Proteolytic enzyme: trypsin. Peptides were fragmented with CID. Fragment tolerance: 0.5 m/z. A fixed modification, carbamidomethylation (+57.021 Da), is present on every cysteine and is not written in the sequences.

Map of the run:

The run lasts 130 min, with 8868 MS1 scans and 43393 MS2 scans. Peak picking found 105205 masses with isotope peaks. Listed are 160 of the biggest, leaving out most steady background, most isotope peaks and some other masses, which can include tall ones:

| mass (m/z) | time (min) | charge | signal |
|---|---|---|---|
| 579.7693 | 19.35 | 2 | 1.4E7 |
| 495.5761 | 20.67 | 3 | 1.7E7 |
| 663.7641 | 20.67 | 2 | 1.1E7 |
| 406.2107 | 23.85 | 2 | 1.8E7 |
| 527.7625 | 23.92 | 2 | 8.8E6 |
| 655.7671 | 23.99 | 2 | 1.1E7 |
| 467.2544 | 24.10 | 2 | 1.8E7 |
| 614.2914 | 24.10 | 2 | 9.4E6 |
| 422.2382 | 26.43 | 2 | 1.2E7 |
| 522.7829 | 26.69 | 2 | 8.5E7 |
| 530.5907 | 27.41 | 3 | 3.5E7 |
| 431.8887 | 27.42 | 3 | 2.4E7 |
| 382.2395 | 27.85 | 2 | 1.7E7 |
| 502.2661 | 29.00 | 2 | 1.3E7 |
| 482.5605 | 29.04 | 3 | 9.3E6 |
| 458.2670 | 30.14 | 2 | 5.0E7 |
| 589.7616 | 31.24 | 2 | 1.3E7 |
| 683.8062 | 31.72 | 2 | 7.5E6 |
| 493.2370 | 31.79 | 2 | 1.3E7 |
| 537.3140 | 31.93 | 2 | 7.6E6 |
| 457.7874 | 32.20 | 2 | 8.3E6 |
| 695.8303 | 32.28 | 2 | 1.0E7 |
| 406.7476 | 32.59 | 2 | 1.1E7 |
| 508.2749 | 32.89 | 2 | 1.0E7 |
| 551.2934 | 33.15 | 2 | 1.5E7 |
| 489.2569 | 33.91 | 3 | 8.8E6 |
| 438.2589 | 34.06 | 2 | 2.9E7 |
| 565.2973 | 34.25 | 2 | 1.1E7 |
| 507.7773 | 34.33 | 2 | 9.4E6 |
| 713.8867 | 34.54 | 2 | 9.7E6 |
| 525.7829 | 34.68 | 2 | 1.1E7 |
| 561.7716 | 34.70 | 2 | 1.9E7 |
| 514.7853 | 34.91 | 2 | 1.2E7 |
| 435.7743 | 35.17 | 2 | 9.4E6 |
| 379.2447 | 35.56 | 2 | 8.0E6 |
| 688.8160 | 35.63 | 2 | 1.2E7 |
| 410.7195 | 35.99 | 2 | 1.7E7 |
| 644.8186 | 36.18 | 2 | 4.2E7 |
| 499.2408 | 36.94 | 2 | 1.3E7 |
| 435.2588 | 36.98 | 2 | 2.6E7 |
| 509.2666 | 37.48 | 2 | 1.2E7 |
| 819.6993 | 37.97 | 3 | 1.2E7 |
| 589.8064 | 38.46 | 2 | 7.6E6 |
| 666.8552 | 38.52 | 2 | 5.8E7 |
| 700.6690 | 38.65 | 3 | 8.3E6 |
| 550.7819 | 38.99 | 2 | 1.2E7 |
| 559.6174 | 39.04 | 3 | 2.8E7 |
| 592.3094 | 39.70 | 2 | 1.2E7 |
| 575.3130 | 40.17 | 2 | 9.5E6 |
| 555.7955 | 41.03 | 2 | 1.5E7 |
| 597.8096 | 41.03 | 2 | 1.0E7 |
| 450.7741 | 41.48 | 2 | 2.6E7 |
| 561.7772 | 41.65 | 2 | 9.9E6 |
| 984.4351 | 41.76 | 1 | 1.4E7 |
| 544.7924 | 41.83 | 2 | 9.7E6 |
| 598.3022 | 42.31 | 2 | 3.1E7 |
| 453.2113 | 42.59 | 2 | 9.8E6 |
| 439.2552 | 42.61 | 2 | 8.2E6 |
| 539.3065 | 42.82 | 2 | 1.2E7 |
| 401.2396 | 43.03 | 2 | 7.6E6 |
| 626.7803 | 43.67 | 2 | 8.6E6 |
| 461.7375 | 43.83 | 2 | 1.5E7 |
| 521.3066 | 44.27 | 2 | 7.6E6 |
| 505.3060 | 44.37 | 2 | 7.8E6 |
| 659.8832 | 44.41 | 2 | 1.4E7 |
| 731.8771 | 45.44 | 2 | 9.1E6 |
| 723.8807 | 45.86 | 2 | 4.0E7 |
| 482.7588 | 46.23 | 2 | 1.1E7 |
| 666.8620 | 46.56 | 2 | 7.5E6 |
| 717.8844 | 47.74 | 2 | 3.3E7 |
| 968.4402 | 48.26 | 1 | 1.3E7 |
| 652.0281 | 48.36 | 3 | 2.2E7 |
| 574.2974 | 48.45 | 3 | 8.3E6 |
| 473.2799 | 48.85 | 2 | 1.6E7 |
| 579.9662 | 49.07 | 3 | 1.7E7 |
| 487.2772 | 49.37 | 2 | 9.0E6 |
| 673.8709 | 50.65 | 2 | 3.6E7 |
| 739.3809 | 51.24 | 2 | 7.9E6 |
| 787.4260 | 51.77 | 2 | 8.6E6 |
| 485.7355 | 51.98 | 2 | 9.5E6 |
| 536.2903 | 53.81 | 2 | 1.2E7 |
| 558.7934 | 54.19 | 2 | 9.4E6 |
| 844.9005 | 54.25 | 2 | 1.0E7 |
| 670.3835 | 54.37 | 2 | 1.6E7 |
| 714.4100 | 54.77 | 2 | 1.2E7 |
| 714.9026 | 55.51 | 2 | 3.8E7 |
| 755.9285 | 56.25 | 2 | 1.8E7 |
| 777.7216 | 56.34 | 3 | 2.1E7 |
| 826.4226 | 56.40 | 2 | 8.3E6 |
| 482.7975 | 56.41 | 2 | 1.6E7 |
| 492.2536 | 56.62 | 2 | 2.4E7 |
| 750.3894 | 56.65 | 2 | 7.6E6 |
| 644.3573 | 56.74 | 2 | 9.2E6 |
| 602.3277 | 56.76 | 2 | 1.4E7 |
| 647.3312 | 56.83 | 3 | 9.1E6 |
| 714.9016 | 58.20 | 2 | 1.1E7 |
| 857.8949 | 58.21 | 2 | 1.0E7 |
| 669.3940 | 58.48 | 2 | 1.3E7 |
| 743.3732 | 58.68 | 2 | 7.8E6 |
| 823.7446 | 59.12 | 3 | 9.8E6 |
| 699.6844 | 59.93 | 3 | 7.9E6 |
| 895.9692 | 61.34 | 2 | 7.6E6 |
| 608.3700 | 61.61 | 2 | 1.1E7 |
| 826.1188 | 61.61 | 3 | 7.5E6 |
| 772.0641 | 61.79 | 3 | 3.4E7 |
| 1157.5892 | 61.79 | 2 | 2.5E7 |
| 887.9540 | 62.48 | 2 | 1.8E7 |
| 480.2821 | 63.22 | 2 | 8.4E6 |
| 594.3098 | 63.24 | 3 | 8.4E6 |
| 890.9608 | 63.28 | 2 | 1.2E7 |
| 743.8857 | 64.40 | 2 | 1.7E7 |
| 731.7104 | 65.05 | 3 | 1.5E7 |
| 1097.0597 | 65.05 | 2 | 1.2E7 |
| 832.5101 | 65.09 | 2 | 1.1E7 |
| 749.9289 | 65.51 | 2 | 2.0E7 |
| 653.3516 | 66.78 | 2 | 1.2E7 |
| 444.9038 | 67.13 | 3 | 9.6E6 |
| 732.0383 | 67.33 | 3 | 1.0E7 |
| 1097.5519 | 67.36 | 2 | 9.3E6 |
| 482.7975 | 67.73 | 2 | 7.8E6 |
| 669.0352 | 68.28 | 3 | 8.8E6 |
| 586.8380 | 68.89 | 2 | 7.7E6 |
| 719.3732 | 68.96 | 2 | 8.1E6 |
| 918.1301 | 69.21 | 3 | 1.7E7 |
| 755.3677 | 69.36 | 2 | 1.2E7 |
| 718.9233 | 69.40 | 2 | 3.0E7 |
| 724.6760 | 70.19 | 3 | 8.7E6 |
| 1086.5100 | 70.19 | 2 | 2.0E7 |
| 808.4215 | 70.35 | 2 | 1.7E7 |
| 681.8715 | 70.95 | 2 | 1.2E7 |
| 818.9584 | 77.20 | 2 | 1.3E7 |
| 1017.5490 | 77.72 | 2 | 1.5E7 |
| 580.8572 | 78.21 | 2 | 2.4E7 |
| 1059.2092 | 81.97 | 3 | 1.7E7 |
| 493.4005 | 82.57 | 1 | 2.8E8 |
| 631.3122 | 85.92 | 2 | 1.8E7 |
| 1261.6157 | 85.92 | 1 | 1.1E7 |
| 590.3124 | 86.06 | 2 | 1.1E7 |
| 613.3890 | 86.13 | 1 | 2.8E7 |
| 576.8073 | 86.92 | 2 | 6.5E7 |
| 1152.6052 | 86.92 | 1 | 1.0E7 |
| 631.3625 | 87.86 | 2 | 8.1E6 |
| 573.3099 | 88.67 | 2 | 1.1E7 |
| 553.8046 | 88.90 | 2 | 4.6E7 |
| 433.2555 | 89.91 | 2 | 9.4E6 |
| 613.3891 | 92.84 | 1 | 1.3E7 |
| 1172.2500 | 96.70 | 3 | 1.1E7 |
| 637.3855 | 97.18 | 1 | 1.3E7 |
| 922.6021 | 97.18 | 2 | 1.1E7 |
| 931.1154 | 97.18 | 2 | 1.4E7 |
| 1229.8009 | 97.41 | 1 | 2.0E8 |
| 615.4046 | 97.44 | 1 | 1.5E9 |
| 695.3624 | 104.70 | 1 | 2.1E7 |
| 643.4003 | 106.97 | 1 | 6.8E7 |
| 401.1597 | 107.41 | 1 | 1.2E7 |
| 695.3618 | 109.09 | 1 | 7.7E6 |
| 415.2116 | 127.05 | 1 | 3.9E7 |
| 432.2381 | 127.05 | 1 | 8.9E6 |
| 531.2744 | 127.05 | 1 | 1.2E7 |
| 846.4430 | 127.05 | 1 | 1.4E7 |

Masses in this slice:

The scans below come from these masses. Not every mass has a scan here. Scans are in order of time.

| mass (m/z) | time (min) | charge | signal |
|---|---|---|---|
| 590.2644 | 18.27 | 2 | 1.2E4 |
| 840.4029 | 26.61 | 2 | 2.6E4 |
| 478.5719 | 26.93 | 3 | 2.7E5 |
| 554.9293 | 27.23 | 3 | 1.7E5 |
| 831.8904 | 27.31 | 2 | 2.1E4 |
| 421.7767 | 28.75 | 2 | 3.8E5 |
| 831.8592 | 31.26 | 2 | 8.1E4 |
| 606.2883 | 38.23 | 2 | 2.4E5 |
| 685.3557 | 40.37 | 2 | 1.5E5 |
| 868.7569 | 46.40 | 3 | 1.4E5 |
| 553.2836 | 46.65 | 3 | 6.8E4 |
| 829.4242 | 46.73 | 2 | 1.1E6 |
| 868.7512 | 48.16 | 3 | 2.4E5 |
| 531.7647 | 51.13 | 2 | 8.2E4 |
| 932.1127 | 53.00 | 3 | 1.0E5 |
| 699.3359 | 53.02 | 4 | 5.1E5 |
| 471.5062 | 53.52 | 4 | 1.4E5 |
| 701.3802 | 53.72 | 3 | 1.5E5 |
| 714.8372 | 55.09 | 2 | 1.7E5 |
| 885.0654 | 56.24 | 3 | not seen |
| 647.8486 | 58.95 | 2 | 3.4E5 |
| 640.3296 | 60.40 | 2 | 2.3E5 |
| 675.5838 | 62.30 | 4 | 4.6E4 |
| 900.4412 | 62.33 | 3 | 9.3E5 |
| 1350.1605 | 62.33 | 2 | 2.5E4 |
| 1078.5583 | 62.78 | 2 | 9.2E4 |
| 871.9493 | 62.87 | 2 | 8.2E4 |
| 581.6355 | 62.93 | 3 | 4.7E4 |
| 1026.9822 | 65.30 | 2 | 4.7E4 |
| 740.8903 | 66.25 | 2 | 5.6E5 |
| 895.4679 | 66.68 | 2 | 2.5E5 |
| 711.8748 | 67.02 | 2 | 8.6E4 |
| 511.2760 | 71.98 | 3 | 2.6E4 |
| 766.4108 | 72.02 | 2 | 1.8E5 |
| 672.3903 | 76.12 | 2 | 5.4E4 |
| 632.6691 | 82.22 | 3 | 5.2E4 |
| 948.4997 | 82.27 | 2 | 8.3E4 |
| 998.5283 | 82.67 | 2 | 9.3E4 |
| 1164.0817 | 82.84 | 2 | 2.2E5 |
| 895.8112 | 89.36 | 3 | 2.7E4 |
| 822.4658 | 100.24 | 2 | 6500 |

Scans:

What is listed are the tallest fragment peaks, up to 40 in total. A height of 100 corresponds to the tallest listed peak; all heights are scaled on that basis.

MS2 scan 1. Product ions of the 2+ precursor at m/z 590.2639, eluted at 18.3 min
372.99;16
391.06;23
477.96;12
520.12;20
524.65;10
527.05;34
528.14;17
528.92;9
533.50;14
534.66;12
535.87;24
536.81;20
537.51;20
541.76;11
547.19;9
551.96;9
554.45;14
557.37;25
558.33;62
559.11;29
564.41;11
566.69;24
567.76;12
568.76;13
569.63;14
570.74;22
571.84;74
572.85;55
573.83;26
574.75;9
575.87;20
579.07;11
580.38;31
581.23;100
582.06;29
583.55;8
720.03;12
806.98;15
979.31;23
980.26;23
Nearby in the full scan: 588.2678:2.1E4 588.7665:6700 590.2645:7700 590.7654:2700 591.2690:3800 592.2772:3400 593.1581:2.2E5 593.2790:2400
Best hit: LSGDSEAEM(ox)PK
ID confidence: 99%
Peak assignments: y3 +M(ox)PK at 391.06 | y4 +E at 520.12 | y9 at 979.31 | b4 at 372.99 | precursor-H2O++ at 581.23

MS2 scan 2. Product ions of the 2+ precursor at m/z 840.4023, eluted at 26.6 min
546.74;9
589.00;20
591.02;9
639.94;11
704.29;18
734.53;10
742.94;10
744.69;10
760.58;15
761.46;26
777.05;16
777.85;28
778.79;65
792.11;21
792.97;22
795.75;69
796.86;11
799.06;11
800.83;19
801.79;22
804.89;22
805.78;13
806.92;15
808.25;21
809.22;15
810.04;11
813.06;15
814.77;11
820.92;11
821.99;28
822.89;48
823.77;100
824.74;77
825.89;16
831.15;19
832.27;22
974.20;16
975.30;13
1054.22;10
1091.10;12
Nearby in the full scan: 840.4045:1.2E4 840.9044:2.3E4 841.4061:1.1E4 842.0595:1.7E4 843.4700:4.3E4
Best hit: SSVETETNKDLEEAK
ID confidence: 50%
Peak assignments: y6 at 704.29 | y7 +K at 832.27 | y5 or y10++ at 589.00

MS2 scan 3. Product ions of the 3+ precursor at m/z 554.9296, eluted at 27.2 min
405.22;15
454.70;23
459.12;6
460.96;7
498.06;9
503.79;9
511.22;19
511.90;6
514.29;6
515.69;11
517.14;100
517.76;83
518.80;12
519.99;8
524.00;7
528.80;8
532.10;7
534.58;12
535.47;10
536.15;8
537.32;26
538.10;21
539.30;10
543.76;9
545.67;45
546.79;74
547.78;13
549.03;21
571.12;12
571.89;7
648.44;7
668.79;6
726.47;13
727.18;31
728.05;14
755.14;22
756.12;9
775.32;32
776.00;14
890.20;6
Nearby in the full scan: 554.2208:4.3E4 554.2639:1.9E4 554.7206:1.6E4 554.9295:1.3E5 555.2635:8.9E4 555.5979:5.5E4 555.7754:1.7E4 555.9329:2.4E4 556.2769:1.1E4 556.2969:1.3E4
Best hit: IPGTSDTHVSYSQDR
ID confidence: 90%
Peak assignments: y6 at 755.14 | y9++ +THV at 546.79 | y13++ at 727.18 | y14++ +P at 775.32 | b8++ at 405.22 | b9++ +V at 454.70 | b6 or b11-H2O++ at 571.12 | precursor-H2O+++ at 549.03 | y6 13C at 756.12

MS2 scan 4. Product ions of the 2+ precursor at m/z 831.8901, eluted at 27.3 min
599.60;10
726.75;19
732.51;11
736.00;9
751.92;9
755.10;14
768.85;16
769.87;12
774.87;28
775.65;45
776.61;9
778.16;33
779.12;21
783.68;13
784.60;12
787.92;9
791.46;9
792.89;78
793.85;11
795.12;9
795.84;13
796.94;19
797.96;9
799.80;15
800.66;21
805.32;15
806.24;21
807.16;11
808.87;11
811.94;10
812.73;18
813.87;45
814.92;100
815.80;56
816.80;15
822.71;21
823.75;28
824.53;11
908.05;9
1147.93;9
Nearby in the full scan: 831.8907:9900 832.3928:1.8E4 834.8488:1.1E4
Best hit: IPGTSDTHVSYSQDR
ID confidence: 60%
Peak assignments: y14++ at 775.65 | b8-H2O at 791.46

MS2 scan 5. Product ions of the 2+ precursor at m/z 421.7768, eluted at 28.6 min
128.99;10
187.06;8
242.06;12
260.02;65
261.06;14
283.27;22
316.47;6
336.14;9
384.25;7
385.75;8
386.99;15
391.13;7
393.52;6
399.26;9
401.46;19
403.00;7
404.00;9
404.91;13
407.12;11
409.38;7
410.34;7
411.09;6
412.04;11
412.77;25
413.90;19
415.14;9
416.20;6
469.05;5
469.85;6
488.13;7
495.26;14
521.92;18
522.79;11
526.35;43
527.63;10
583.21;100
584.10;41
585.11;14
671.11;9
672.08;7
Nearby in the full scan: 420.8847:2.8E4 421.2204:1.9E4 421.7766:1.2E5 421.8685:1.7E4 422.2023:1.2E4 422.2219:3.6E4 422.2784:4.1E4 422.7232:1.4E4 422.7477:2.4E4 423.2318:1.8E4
Best hit: GLKINGLK
ID confidence: 10%
Could also be: KLIGNGLK (confidence 10%); KLINNLK (confidence 10%)
Peak assignments, taking the likeliest candidate: y2 +LK at 260.02 | b4 at 412.04 | b5 +N at 526.35 | b6 +G at 583.21 | y1-H2O at 128.99 | y2-H2O at 242.06 | precursor-H2O++ at 412.77 | b6 13C at 584.10

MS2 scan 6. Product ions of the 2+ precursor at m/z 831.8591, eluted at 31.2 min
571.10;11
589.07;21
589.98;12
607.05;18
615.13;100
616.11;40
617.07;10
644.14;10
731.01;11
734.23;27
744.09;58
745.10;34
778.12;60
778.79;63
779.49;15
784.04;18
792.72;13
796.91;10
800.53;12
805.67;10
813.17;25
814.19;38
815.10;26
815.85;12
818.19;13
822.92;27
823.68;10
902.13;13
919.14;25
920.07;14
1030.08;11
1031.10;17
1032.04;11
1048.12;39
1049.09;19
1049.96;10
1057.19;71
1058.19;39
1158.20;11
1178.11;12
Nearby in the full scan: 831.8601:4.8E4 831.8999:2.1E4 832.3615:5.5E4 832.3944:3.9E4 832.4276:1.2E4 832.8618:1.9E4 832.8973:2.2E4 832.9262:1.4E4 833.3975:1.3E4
Best hit: ADTDSSDNIEPEDVR
ID confidence: 60%
Peak assignments: y5 at 615.13 | y6 +E at 744.09 | b9 at 919.14 | b10 +E at 1048.12 | b9-NH3 at 902.13 | b10-H2O at 1030.08 | b10-NH3 at 1031.10 | precursor-H2O++ at 822.92 | y5 13C at 616.11 | y6 13C at 745.10 | b9 13C at 920.07 | b10-NH3 13C at 1032.04 | b10 13C at 1049.09

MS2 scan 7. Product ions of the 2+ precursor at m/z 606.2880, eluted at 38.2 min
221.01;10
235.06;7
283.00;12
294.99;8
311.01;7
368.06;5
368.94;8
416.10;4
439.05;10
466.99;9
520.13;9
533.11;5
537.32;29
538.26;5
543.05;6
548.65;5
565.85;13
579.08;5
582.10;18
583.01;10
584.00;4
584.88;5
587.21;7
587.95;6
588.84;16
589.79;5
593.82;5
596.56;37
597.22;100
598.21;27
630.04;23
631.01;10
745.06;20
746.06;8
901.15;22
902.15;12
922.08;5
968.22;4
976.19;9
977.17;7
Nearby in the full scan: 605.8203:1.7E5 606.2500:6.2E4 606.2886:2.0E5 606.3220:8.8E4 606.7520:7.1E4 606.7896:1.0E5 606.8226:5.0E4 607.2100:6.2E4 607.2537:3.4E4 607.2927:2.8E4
Best hit: FYGVDPGTAER
ID confidence: 99%
Peak assignments: y5 at 533.11 | y6 +P at 630.04 | y7 +D at 745.06 | y9 +GV at 901.15 | b2 +FY at 311.01 | b3 +G at 368.06 | b4 +V at 466.99 | b5 +D at 582.10 | a2 at 283.00 | a4 at 439.05 | precursor-H2O++ at 597.22 | y6 13C at 631.01 | y7 13C at 746.06 | y9 13C at 902.15

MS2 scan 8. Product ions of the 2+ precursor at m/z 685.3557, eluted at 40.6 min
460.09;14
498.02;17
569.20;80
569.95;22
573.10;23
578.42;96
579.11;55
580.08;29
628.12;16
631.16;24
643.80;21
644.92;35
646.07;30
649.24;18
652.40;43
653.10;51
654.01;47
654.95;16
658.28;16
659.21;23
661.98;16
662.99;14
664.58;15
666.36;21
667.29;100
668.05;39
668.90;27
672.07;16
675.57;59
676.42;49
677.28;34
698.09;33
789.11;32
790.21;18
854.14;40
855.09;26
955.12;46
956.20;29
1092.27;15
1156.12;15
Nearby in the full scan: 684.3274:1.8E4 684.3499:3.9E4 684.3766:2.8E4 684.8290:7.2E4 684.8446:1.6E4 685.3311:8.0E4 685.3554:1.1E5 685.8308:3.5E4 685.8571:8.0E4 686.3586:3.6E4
Best hit: ITTVTGVEM(ox)FQK
ID confidence: 99%
Peak assignments: y4 at 569.20 | y5 +E at 698.09 | y7 +GV at 854.14 | y8 +T at 955.12 | y10++ +TV at 578.42 | b6 at 573.10 | b7 +V at 672.07 | b5-H2O at 498.02 | y7 13C at 855.09 | y8 13C at 956.20

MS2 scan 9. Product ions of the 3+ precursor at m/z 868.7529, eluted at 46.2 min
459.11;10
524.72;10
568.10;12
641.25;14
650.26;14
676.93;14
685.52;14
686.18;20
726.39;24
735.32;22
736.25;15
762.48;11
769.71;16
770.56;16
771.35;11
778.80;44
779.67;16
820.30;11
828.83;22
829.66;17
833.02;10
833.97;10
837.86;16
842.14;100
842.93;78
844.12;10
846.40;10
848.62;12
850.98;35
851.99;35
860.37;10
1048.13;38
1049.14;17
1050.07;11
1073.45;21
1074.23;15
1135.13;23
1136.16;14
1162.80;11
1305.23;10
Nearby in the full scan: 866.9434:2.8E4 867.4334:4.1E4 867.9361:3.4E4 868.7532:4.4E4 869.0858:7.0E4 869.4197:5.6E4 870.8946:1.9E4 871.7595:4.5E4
Best hit: (fo)-ATLAGHSGYVNTVAVSPDGSLCASGGK
ID confidence: 25%
Peak assignments: y11 at 1048.13 | y11++ at 524.72 | y12 +S at 1135.13 | y12++ at 568.10 | y14 +AV at 1305.23 | b13++ at 650.26 | b14++ +A at 686.18 | b15++ +V at 735.32 | b16++ +S at 778.80 | b13-H2O++ at 641.25 | b16-H2O++ at 769.71 | y11 13C at 1049.14 | y12 13C at 1136.16

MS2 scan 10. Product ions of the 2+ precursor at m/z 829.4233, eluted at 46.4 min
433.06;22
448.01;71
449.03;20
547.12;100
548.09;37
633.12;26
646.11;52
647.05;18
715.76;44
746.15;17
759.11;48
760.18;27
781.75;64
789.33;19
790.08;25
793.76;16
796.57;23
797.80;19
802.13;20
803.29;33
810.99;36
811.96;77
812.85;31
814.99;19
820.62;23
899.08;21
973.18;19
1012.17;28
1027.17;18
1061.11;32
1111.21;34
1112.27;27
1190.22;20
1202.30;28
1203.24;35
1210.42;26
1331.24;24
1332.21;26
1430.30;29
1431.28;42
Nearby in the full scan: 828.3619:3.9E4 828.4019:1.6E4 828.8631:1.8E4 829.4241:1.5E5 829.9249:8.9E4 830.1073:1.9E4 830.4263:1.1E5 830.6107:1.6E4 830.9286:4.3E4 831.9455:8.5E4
Best hit: VQVEDDNVLVVSGER
ID confidence: 99%
Peak assignments: y4 at 448.01 | y5 +V at 547.12 | y6 +V at 646.11 | y7 +L at 759.11 | y11 at 1202.30 | y12 +E at 1331.24 | y13 +V at 1430.30 | y13++ at 715.76 | b8 at 899.08 | b9 +L at 1012.17 | b10 +V at 1111.21 | b11 +V at 1210.42 | y4 13C at 449.03 | y5 13C at 548.09 | y6 13C at 647.05 | y7 13C at 760.18 | b10 13C at 1112.27

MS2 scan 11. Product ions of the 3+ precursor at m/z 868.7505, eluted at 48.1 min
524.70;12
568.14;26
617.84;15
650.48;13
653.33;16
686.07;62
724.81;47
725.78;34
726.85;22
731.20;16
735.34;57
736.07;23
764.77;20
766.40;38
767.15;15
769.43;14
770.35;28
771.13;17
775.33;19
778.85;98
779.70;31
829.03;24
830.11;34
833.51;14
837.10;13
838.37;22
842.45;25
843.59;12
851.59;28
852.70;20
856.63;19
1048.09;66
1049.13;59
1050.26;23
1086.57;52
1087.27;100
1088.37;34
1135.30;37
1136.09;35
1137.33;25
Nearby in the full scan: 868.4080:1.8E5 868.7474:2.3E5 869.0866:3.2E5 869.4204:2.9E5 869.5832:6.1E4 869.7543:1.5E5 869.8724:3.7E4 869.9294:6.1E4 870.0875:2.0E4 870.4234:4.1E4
Best hit: (fo)-ATLAGHSGYVNTVAVSPDGSLCASGGK
ID confidence: 25%
Peak assignments: y11 at 1048.09 | y11++ at 524.70 | y12 +S at 1135.30 | y12++ at 568.14 | y13++ +V at 617.84 | y14++ +A at 653.33 | b13++ at 650.48 | b14++ +A at 686.07 | b15++ +V at 735.34 | b16++ +S at 778.85

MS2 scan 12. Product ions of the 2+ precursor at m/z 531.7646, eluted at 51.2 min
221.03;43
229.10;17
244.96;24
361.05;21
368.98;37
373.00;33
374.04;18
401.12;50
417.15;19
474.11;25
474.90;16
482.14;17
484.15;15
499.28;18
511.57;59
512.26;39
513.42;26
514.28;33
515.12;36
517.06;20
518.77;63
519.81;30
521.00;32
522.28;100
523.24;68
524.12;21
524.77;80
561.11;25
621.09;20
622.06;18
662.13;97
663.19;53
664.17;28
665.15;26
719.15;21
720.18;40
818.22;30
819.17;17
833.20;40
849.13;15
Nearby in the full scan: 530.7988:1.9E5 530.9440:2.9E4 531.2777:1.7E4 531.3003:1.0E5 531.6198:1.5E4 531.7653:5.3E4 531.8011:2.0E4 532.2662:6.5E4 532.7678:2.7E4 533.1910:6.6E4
Best hit: DEGVTSLWR
ID confidence: 95%
Peak assignments: y2 +WR at 361.05 | y3 +L at 474.11 | y4 +S at 561.11 | y5 +T at 662.13 | y7 +GV at 818.22 | b2 +DE at 244.96 | b4 +GV at 401.12 | b5-H2O at 484.15 | precursor-H2O++ at 522.28 | y5 13C at 663.19 | y7 13C at 819.17

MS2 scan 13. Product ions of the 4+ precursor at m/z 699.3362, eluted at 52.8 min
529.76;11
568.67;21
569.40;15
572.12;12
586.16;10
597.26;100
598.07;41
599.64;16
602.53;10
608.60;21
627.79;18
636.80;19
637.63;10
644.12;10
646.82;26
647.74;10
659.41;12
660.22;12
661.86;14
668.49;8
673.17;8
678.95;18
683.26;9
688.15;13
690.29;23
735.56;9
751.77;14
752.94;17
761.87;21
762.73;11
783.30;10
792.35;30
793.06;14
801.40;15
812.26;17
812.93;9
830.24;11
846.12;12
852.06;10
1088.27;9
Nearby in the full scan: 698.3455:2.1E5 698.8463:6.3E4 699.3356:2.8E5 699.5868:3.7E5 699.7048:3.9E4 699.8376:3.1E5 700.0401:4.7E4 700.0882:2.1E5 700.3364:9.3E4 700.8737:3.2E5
Best hit: LESGHEEEM(ox)LTETVGPEHIAEVVSR
ID confidence: 90%
Peak assignments: y6 at 660.22 | y11++ at 597.26 | y12++ +V at 646.82 | y14++ +ET at 761.87 | b9++ at 529.76 | b11++ +LT at 636.80 | b14++ +ETV at 801.40 | b15++ +G at 830.24 | b22+++ or y15++ at 812.26

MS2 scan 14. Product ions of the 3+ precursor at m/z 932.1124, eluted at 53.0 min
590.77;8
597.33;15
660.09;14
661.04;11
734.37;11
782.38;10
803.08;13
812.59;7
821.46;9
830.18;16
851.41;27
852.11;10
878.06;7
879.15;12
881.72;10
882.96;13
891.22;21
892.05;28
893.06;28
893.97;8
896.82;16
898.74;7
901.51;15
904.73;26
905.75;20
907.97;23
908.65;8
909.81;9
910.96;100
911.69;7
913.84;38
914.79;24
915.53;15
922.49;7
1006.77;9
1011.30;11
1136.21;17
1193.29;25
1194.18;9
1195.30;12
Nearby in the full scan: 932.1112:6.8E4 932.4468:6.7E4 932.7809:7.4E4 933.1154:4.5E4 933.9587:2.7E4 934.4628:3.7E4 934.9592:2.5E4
Best hit: LESGHEEEM(ox)LTETVGPEHIAEVVSR
ID confidence: 90%
Peak assignments: y6 at 660.09 | y11 at 1193.29 | y11++ at 597.33 | y15++ at 812.59 | y18++ +EM(ox)L at 1006.77 | y23+++ at 851.41 | b8 at 910.96 | b16++ at 878.06 | b18++ +EH at 1011.30 | b8-H2O or y8-NH3 at 893.06 | y10 or y20++ at 1136.21 | y11 13C at 1194.18

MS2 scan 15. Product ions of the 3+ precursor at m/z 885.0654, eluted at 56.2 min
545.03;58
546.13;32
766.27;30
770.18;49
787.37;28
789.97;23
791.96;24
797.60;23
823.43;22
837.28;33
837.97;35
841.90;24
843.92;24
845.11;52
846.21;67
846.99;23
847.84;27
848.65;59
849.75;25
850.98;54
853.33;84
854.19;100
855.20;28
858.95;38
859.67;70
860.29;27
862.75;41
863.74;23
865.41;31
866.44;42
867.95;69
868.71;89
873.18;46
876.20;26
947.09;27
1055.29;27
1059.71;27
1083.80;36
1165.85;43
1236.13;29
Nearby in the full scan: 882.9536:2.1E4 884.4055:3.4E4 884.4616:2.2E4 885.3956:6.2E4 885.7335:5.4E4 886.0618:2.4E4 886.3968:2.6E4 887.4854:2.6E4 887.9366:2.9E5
Best hit: LPGYGM(ox)CTNIINGGLECGGQGPDTR
ID confidence: 90%
Peak assignments: y5 at 545.03 | y8 +GGQ at 787.37 | y9 +C at 947.09 | y15++ at 766.27 | b16++ at 854.19 | b20++ at 1055.29 | y20++ or b21++ at 1083.80

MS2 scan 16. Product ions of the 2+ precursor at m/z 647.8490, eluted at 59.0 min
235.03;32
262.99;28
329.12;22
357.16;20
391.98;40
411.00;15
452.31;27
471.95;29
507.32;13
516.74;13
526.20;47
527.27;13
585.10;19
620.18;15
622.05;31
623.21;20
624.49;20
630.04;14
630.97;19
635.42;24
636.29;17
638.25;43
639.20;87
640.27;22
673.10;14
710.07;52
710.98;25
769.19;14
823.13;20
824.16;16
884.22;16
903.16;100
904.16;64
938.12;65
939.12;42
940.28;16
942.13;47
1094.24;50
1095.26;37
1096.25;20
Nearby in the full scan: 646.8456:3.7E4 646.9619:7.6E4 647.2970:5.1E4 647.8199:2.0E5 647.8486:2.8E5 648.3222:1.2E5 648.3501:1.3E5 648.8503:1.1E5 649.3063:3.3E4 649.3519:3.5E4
Best hit: SLGVDLAIDYTK
ID confidence: 99%
Peak assignments: y3 +YTK at 411.00 | y4 +D at 526.20 | y6 +AI at 710.07 | y7 +L at 823.13 | y8 +D at 938.12 | y10 +GV at 1094.24 | b4 at 357.16 | b5 +D at 471.95 | b6 +L at 585.10 | b8 +AI at 769.19 | b9 +D at 884.22 | y4 13C at 527.27 | y6 13C at 710.98 | y8 13C at 939.12 | y10 13C at 1095.26

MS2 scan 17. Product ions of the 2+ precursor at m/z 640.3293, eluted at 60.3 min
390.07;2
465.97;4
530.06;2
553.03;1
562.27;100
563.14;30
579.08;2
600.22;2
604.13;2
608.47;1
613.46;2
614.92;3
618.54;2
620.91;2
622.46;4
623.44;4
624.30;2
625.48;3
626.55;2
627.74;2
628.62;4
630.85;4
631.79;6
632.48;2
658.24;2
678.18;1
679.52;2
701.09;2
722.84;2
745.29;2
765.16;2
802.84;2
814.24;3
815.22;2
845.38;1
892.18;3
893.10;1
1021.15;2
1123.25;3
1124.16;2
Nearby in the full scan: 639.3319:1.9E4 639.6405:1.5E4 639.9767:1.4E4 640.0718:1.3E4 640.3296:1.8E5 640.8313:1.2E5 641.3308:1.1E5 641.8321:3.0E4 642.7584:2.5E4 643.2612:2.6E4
Best hit: GVPNFWLTAM(ox)K
ID confidence: 90%
Peak assignments: y4 at 465.97 | y6 +WL at 765.16 | y9 +PNF at 1123.25 | y9++ at 562.27 | b7 at 814.24 | b7 13C at 815.22 | y9 13C at 1124.16

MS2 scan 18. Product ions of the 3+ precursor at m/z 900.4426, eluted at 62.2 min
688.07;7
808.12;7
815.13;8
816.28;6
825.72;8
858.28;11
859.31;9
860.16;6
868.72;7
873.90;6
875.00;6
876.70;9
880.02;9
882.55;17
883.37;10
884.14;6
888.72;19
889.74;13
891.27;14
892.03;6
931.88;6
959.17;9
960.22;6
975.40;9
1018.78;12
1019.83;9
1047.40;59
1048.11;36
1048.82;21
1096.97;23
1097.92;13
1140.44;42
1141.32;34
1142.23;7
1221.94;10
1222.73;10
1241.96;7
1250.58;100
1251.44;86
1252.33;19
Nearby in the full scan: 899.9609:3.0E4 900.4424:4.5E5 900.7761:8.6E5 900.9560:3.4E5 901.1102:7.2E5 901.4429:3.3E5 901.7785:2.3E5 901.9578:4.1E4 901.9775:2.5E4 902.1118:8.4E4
Best hit: AQGYSVGSSLVEEDKLDLANSLM(ox)EK
ID confidence: 99%
Peak assignments: y14++ at 825.72 | y16++ +LV at 931.88 | y17++ +S at 975.40 | y19++ +GS at 1047.40 | y20++ +V at 1096.97 | y21++ +S at 1140.44 | y22++ +Y at 1221.94 | y22+++ at 815.13 | y23++ +G at 1250.58 | y12-H2O++ at 688.07

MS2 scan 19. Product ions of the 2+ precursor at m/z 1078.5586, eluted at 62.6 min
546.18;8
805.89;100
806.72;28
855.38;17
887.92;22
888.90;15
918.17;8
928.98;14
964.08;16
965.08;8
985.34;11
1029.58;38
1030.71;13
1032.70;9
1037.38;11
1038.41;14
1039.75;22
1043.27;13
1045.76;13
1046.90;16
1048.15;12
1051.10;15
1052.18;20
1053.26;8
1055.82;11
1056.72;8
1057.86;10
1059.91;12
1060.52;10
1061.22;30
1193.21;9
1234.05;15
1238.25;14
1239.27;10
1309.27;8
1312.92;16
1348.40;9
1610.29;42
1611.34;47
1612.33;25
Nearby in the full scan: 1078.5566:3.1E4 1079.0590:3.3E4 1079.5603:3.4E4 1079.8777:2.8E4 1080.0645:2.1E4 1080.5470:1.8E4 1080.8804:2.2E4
Best hit: SVLFVPGM(ox)APLNNEDVVNPK
ID confidence: 90%
Peak assignments: y15++ at 805.89 | y16++ +V at 855.38 | y17++ +F at 928.98 | b5 at 546.18

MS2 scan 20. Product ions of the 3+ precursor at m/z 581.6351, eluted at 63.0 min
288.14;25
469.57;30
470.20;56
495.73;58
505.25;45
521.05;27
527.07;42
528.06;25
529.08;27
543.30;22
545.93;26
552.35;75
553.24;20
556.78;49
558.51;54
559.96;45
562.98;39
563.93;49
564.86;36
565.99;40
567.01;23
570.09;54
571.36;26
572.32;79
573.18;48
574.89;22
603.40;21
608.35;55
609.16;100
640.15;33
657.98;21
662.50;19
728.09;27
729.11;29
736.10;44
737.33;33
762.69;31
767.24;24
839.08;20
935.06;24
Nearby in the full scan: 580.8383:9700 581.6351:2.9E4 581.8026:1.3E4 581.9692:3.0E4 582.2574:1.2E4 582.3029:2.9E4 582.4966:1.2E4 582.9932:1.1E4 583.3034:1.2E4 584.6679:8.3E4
Best hit: LENAVLLWM(ox)QDPAAR
ID confidence: 90%
Peak assignments: y5 at 529.08 | y8++ +WM(ox)Q at 495.73 | y9++ +L at 552.35 | y10++ +L at 609.16 | b8++ at 470.20

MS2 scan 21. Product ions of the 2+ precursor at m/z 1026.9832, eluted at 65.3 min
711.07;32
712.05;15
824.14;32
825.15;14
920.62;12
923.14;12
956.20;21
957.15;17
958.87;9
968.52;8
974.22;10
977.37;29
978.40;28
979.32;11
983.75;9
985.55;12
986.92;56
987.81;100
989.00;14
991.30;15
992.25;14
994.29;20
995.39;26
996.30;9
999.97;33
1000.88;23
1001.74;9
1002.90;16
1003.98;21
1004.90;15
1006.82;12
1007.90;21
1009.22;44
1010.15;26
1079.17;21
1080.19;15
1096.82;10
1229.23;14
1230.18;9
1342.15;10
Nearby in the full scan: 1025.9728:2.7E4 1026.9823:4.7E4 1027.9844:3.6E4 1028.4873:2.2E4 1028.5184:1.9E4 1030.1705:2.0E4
Best hit: LAEAIDDDSEAVICATGFR
ID confidence: 60%
Peak assignments: y6 at 711.07 | y7 +I at 824.14 | y8 +V at 923.14 | y9 +A at 994.29 | b12 at 1229.23 | y6 13C at 712.05 | b12 13C at 1230.18

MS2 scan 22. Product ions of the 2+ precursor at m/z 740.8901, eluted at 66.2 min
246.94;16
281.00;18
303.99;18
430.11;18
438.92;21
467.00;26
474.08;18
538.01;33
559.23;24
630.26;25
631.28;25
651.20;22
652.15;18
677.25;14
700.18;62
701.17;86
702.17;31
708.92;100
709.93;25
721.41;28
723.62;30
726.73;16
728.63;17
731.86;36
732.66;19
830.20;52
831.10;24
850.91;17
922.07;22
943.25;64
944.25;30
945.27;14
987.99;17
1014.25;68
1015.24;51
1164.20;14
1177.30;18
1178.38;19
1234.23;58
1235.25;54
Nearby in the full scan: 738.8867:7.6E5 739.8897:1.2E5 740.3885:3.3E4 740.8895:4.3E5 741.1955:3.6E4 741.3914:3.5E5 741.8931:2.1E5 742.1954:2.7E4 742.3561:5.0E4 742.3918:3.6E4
Best hit: M(ox)VGYALEAAEILGK
ID confidence: 99%
Peak assignments: y4 at 430.11 | y5 +E at 559.23 | y6 +A at 630.26 | y7 +A at 701.17 | y8 +E at 830.20 | y9 +L at 943.25 | y10 +A at 1014.25 | y11 +Y at 1177.30 | y12 +G at 1234.23 | b2 +M(ox)V at 246.94 | b3 +G at 303.99 | b4 +Y at 467.00 | b5 +A at 538.01 | b6 +L at 651.20 | b9 +EAA at 922.07 | b11 +EI at 1164.20 | a4 at 438.92 | precursor-H2O++ at 731.86 | y7 13C at 702.17 | y8 13C at 831.10 | y9 13C at 944.25 | y10 13C at 1015.24 | y12 13C at 1235.25

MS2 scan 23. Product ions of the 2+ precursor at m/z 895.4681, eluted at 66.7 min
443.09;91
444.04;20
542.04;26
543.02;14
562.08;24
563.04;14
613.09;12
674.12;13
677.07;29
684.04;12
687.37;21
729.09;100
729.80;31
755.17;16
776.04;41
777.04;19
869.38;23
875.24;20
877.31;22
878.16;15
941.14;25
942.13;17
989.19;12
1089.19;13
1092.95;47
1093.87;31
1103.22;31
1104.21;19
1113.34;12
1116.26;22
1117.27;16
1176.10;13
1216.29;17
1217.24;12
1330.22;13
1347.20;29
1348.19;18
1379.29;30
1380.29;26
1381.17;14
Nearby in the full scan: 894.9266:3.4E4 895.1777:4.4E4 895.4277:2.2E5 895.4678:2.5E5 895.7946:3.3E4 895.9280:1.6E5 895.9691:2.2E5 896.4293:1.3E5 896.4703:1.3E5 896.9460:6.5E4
Best hit: TPLVYLNNVVDGCVAR
ID confidence: 99%
Peak assignments: y5 at 562.08 | y6 +D at 677.07 | y7 +V at 776.04 | y8 +V at 875.24 | y9 +N at 989.19 | y10 +N at 1103.22 | y11 +L at 1216.29 | y12 +Y at 1379.29 | b6 at 687.37 | b10 at 1113.34 | y7 13C at 777.04 | y10 13C at 1104.21 | y11 13C at 1217.24 | y12 13C at 1380.29

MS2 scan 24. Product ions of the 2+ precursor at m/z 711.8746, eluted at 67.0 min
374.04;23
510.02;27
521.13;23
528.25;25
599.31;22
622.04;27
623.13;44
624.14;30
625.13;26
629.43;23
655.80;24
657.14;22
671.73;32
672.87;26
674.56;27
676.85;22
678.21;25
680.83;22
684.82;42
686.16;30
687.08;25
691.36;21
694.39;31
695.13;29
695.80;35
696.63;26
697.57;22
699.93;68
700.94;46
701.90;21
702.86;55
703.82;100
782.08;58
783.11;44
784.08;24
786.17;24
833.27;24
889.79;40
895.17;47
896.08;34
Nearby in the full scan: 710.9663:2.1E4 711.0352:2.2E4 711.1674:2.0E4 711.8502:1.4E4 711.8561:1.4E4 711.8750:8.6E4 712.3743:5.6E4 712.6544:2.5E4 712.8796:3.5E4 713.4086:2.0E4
Best hit: ETLALLCTFAQR
ID confidence: 90%
Peak assignments: y3 +AQR at 374.04 | y4 +F at 521.13 | y5 +T at 622.04 | y6 +C at 782.08 | y7 +L at 895.17 | b5 at 528.25 | b5-H2O at 510.02 | b6-H2O at 623.13 | precursor-H2O++ at 702.86 | y7 13C at 896.08

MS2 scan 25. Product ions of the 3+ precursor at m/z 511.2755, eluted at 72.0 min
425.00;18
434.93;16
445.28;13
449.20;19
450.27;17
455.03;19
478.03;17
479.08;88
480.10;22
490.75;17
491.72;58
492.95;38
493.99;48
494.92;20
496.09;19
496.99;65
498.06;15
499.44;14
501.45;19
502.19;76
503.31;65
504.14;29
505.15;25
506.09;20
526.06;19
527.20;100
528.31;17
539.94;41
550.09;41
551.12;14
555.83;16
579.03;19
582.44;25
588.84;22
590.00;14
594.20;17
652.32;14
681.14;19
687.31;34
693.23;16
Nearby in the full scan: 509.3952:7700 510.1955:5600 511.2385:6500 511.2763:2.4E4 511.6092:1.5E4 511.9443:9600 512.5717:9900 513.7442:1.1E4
Best hit: GIGQAVVEDLAGFGAK
ID confidence: 90%
Peak assignments: y5 at 479.08 | y6 +A at 550.09 | y12++ at 588.84 | b6 at 526.06 | b10++ at 491.72 | b11++ +A at 527.20 | b12++ +G at 555.83 | b15++ +FGA at 693.23 | y5 13C at 480.10 | y6 13C at 551.12

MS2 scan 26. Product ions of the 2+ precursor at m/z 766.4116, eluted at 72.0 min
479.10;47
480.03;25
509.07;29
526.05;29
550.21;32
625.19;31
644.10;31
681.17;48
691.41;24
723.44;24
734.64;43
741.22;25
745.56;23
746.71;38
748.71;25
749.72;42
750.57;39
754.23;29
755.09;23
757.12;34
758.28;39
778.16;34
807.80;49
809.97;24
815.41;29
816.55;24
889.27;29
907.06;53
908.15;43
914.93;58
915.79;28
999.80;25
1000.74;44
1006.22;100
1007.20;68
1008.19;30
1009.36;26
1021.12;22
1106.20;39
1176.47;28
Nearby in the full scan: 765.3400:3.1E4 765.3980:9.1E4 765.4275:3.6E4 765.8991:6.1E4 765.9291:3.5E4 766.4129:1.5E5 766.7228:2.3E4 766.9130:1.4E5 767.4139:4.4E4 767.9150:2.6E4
Same neutral mass as scan 25, at another charge and at about the same time. The peaks in common include scan 25's b6, y5 and y6.
Best hit: GIGQAVVEDLAGFGAK
ID confidence: 90%
Peak assignments: y5 at 479.10 | y6 +A at 550.21 | y8 +DL at 778.16 | y9 +E at 907.06 | y10 +V at 1006.22 | y12 +AV at 1176.47 | y14++ +GQ at 681.17 | b6 at 526.05 | b7 +V at 625.19 | b8 +E at 754.23 | y9-H2O at 889.27 | b6-NH3 at 509.07 | precursor-H2O++ at 757.12 | y10 13C at 1007.20

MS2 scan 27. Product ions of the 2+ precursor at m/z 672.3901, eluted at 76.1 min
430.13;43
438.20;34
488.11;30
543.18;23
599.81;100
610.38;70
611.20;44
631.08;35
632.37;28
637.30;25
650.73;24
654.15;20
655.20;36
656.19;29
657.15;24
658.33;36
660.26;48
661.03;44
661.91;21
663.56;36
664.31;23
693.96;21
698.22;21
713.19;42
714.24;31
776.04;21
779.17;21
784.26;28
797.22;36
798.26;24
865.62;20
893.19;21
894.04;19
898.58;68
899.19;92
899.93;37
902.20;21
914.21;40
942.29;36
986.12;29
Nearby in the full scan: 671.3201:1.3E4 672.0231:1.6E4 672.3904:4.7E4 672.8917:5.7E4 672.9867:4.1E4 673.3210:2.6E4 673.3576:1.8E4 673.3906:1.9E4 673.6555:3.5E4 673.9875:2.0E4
Best hit: GACISAAGILGIIK
ID confidence: 90%
Peak assignments: y4 at 430.13 | y5 +L at 543.18 | y6 +I at 656.19 | y7 +G at 713.19 | y8 +A at 784.26 | y10 +SA at 942.29 | b7 at 631.08 | b10 +GIL at 914.21

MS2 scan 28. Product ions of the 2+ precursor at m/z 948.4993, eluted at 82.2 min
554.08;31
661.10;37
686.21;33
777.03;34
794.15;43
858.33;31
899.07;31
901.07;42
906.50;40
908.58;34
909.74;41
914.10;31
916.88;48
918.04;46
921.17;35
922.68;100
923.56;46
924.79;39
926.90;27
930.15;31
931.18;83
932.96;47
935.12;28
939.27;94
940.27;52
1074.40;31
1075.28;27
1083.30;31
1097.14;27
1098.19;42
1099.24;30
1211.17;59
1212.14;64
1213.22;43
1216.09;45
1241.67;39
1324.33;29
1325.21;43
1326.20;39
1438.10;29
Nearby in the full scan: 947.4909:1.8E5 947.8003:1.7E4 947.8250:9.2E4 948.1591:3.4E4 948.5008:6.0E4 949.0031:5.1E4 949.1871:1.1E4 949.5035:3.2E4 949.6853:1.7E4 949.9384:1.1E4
Best hit: TPLFLLNSAYDSWQIK
ID confidence: 90%
Peak assignments: y5 at 661.10 | y9 at 1097.14 | y10 +N at 1211.17 | y11 +L at 1324.33 | b5-H2O at 554.08

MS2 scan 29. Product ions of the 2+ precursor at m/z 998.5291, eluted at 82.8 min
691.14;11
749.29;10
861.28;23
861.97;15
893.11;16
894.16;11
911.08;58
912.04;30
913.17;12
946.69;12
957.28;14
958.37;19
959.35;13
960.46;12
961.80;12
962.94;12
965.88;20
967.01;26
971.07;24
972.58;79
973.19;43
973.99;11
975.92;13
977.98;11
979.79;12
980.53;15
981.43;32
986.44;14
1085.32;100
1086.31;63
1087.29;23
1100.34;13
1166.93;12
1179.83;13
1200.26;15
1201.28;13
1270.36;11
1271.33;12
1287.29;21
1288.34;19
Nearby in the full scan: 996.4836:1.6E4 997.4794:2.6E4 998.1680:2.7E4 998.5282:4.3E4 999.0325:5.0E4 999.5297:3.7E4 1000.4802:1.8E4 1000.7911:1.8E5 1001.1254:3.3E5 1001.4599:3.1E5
Best hit: YTIAM(ox)LSDPPAALSVVFGK
ID confidence: 60%
Peak assignments: y7 at 749.29 | y11 at 1085.32 | y12 +D at 1200.26 | y13 +S at 1287.29 | b8 at 911.08 | y13-NH3 at 1270.36 | b6-H2O at 691.14 | b8-H2O at 893.11 | b8-H2O 13C at 894.16 | b8 13C at 912.04 | y11 13C at 1086.31 | y12 13C at 1201.28 | y13 13C at 1288.34

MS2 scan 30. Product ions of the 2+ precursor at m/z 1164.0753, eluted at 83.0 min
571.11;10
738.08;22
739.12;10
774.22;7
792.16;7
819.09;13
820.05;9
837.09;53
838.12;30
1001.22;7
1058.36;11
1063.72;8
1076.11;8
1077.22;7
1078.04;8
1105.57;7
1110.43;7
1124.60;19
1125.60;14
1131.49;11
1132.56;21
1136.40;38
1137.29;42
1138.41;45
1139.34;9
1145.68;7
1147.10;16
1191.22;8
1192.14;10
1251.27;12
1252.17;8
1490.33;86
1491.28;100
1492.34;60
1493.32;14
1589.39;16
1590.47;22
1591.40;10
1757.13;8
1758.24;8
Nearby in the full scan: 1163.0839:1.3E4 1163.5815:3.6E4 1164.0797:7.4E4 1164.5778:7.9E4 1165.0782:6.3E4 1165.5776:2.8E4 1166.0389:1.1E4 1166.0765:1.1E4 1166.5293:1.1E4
Best hit: SGAM(ox)EFVVPAADPSSFFPISVR
ID confidence: 60%
Peak assignments: y5 at 571.11 | y10 at 1136.40 | y11 +D at 1251.27 | y14 +PAA at 1490.33 | y15 +V at 1589.39 | b7 at 738.08 | b8 +V at 837.09 | b11 +PAA at 1076.11 | b12 +D at 1191.22 | b8-H2O at 819.09 | b11-H2O at 1058.36 | b7 13C at 739.12 | b8-H2O 13C at 820.05 | b8 13C at 838.12 | y11 13C at 1252.17 | y14 13C at 1491.28

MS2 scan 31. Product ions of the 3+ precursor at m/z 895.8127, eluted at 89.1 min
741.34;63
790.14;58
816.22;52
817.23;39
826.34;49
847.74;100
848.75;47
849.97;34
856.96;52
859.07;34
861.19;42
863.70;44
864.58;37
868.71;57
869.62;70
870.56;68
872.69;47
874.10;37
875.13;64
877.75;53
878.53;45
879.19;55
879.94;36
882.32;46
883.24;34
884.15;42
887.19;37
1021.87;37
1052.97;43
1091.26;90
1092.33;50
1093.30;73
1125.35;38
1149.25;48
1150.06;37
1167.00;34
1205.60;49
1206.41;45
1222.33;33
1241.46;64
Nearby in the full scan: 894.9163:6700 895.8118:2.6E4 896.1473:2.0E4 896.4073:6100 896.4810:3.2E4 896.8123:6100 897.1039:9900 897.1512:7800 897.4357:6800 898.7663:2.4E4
Best hit: EISALEGVVEHGLFLGM(ox)ASEVIIAGK
ID confidence: 90%
Peak assignments: y24++ at 1222.33 | b14++ at 741.34 | b16++ +LG at 826.34 | b21++ at 1093.30

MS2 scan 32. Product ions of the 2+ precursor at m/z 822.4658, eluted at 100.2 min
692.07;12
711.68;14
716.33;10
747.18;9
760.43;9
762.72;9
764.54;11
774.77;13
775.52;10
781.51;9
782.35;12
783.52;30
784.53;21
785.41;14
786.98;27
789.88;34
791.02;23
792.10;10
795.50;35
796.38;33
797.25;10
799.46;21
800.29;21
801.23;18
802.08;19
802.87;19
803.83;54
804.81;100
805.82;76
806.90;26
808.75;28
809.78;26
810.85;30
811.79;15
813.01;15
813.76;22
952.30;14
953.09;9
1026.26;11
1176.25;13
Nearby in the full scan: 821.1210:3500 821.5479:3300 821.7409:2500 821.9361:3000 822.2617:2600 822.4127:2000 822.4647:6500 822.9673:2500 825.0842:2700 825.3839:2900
Best hit: LIELLEQINTQTTK
ID confidence: 60%
Peak assignments: b6 at 711.68 | precursor-H2O++ at 813.76

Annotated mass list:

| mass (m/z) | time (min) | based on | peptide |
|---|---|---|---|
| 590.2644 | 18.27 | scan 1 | LSGDSEAEM(ox)PK |
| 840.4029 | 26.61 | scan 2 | SSVETETNKDLEEAK (uncertain) |
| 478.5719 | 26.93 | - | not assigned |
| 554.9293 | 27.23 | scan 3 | IPGTSDTHVSYSQDR |
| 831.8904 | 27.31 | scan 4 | IPGTSDTHVSYSQDR (uncertain) |
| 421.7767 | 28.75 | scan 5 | GLKINGLK (only a guess) |
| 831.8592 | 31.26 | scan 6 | ADTDSSDNIEPEDVR (uncertain) |
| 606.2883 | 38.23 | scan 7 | FYGVDPGTAER |
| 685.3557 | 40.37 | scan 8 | ITTVTGVEM(ox)FQK |
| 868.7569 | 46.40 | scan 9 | (fo)-ATLAGHSGYVNTVAVSPDGSLCASGGK (only a guess) |
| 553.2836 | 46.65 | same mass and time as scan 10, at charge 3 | VQVEDDNVLVVSGER |
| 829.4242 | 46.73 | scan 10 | VQVEDDNVLVVSGER |
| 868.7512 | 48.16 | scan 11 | (fo)-ATLAGHSGYVNTVAVSPDGSLCASGGK (only a guess) |
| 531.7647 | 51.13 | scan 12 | DEGVTSLWR |
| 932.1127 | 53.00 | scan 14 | LESGHEEEM(ox)LTETVGPEHIAEVVSR |
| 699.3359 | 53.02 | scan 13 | LESGHEEEM(ox)LTETVGPEHIAEVVSR |
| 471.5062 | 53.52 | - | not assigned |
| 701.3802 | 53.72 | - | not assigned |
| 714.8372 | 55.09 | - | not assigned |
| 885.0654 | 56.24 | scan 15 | LPGYGM(ox)CTNIINGGLECGGQGPDTR |
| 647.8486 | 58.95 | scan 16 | SLGVDLAIDYTK |
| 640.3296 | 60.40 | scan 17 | GVPNFWLTAM(ox)K |
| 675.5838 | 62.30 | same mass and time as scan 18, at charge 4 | AQGYSVGSSLVEEDKLDLANSLM(ox)EK |
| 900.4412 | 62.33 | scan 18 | AQGYSVGSSLVEEDKLDLANSLM(ox)EK |
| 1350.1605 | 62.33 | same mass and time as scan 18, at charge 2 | AQGYSVGSSLVEEDKLDLANSLM(ox)EK |
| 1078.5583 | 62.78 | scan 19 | SVLFVPGM(ox)APLNNEDVVNPK |
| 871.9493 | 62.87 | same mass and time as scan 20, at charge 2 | LENAVLLWM(ox)QDPAAR |
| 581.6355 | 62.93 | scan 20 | LENAVLLWM(ox)QDPAAR |
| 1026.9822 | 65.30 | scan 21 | LAEAIDDDSEAVICATGFR (uncertain) |
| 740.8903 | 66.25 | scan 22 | M(ox)VGYALEAAEILGK |
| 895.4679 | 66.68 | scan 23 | TPLVYLNNVVDGCVAR |
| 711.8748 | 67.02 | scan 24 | ETLALLCTFAQR |
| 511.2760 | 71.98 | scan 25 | GIGQAVVEDLAGFGAK |
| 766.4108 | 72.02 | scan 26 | GIGQAVVEDLAGFGAK |
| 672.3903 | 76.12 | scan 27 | GACISAAGILGIIK |
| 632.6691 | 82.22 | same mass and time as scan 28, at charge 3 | TPLFLLNSAYDSWQIK |
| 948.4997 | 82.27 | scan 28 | TPLFLLNSAYDSWQIK |
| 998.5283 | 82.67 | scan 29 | YTIAM(ox)LSDPPAALSVVFGK (uncertain) |
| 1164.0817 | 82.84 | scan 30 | SGAM(ox)EFVVPAADPSSFFPISVR (uncertain) |
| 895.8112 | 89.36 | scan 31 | EISALEGVVEHGLFLGM(ox)ASEVIIAGK |
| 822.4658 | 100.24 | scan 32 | LIELLEQINTQTTK (uncertain) |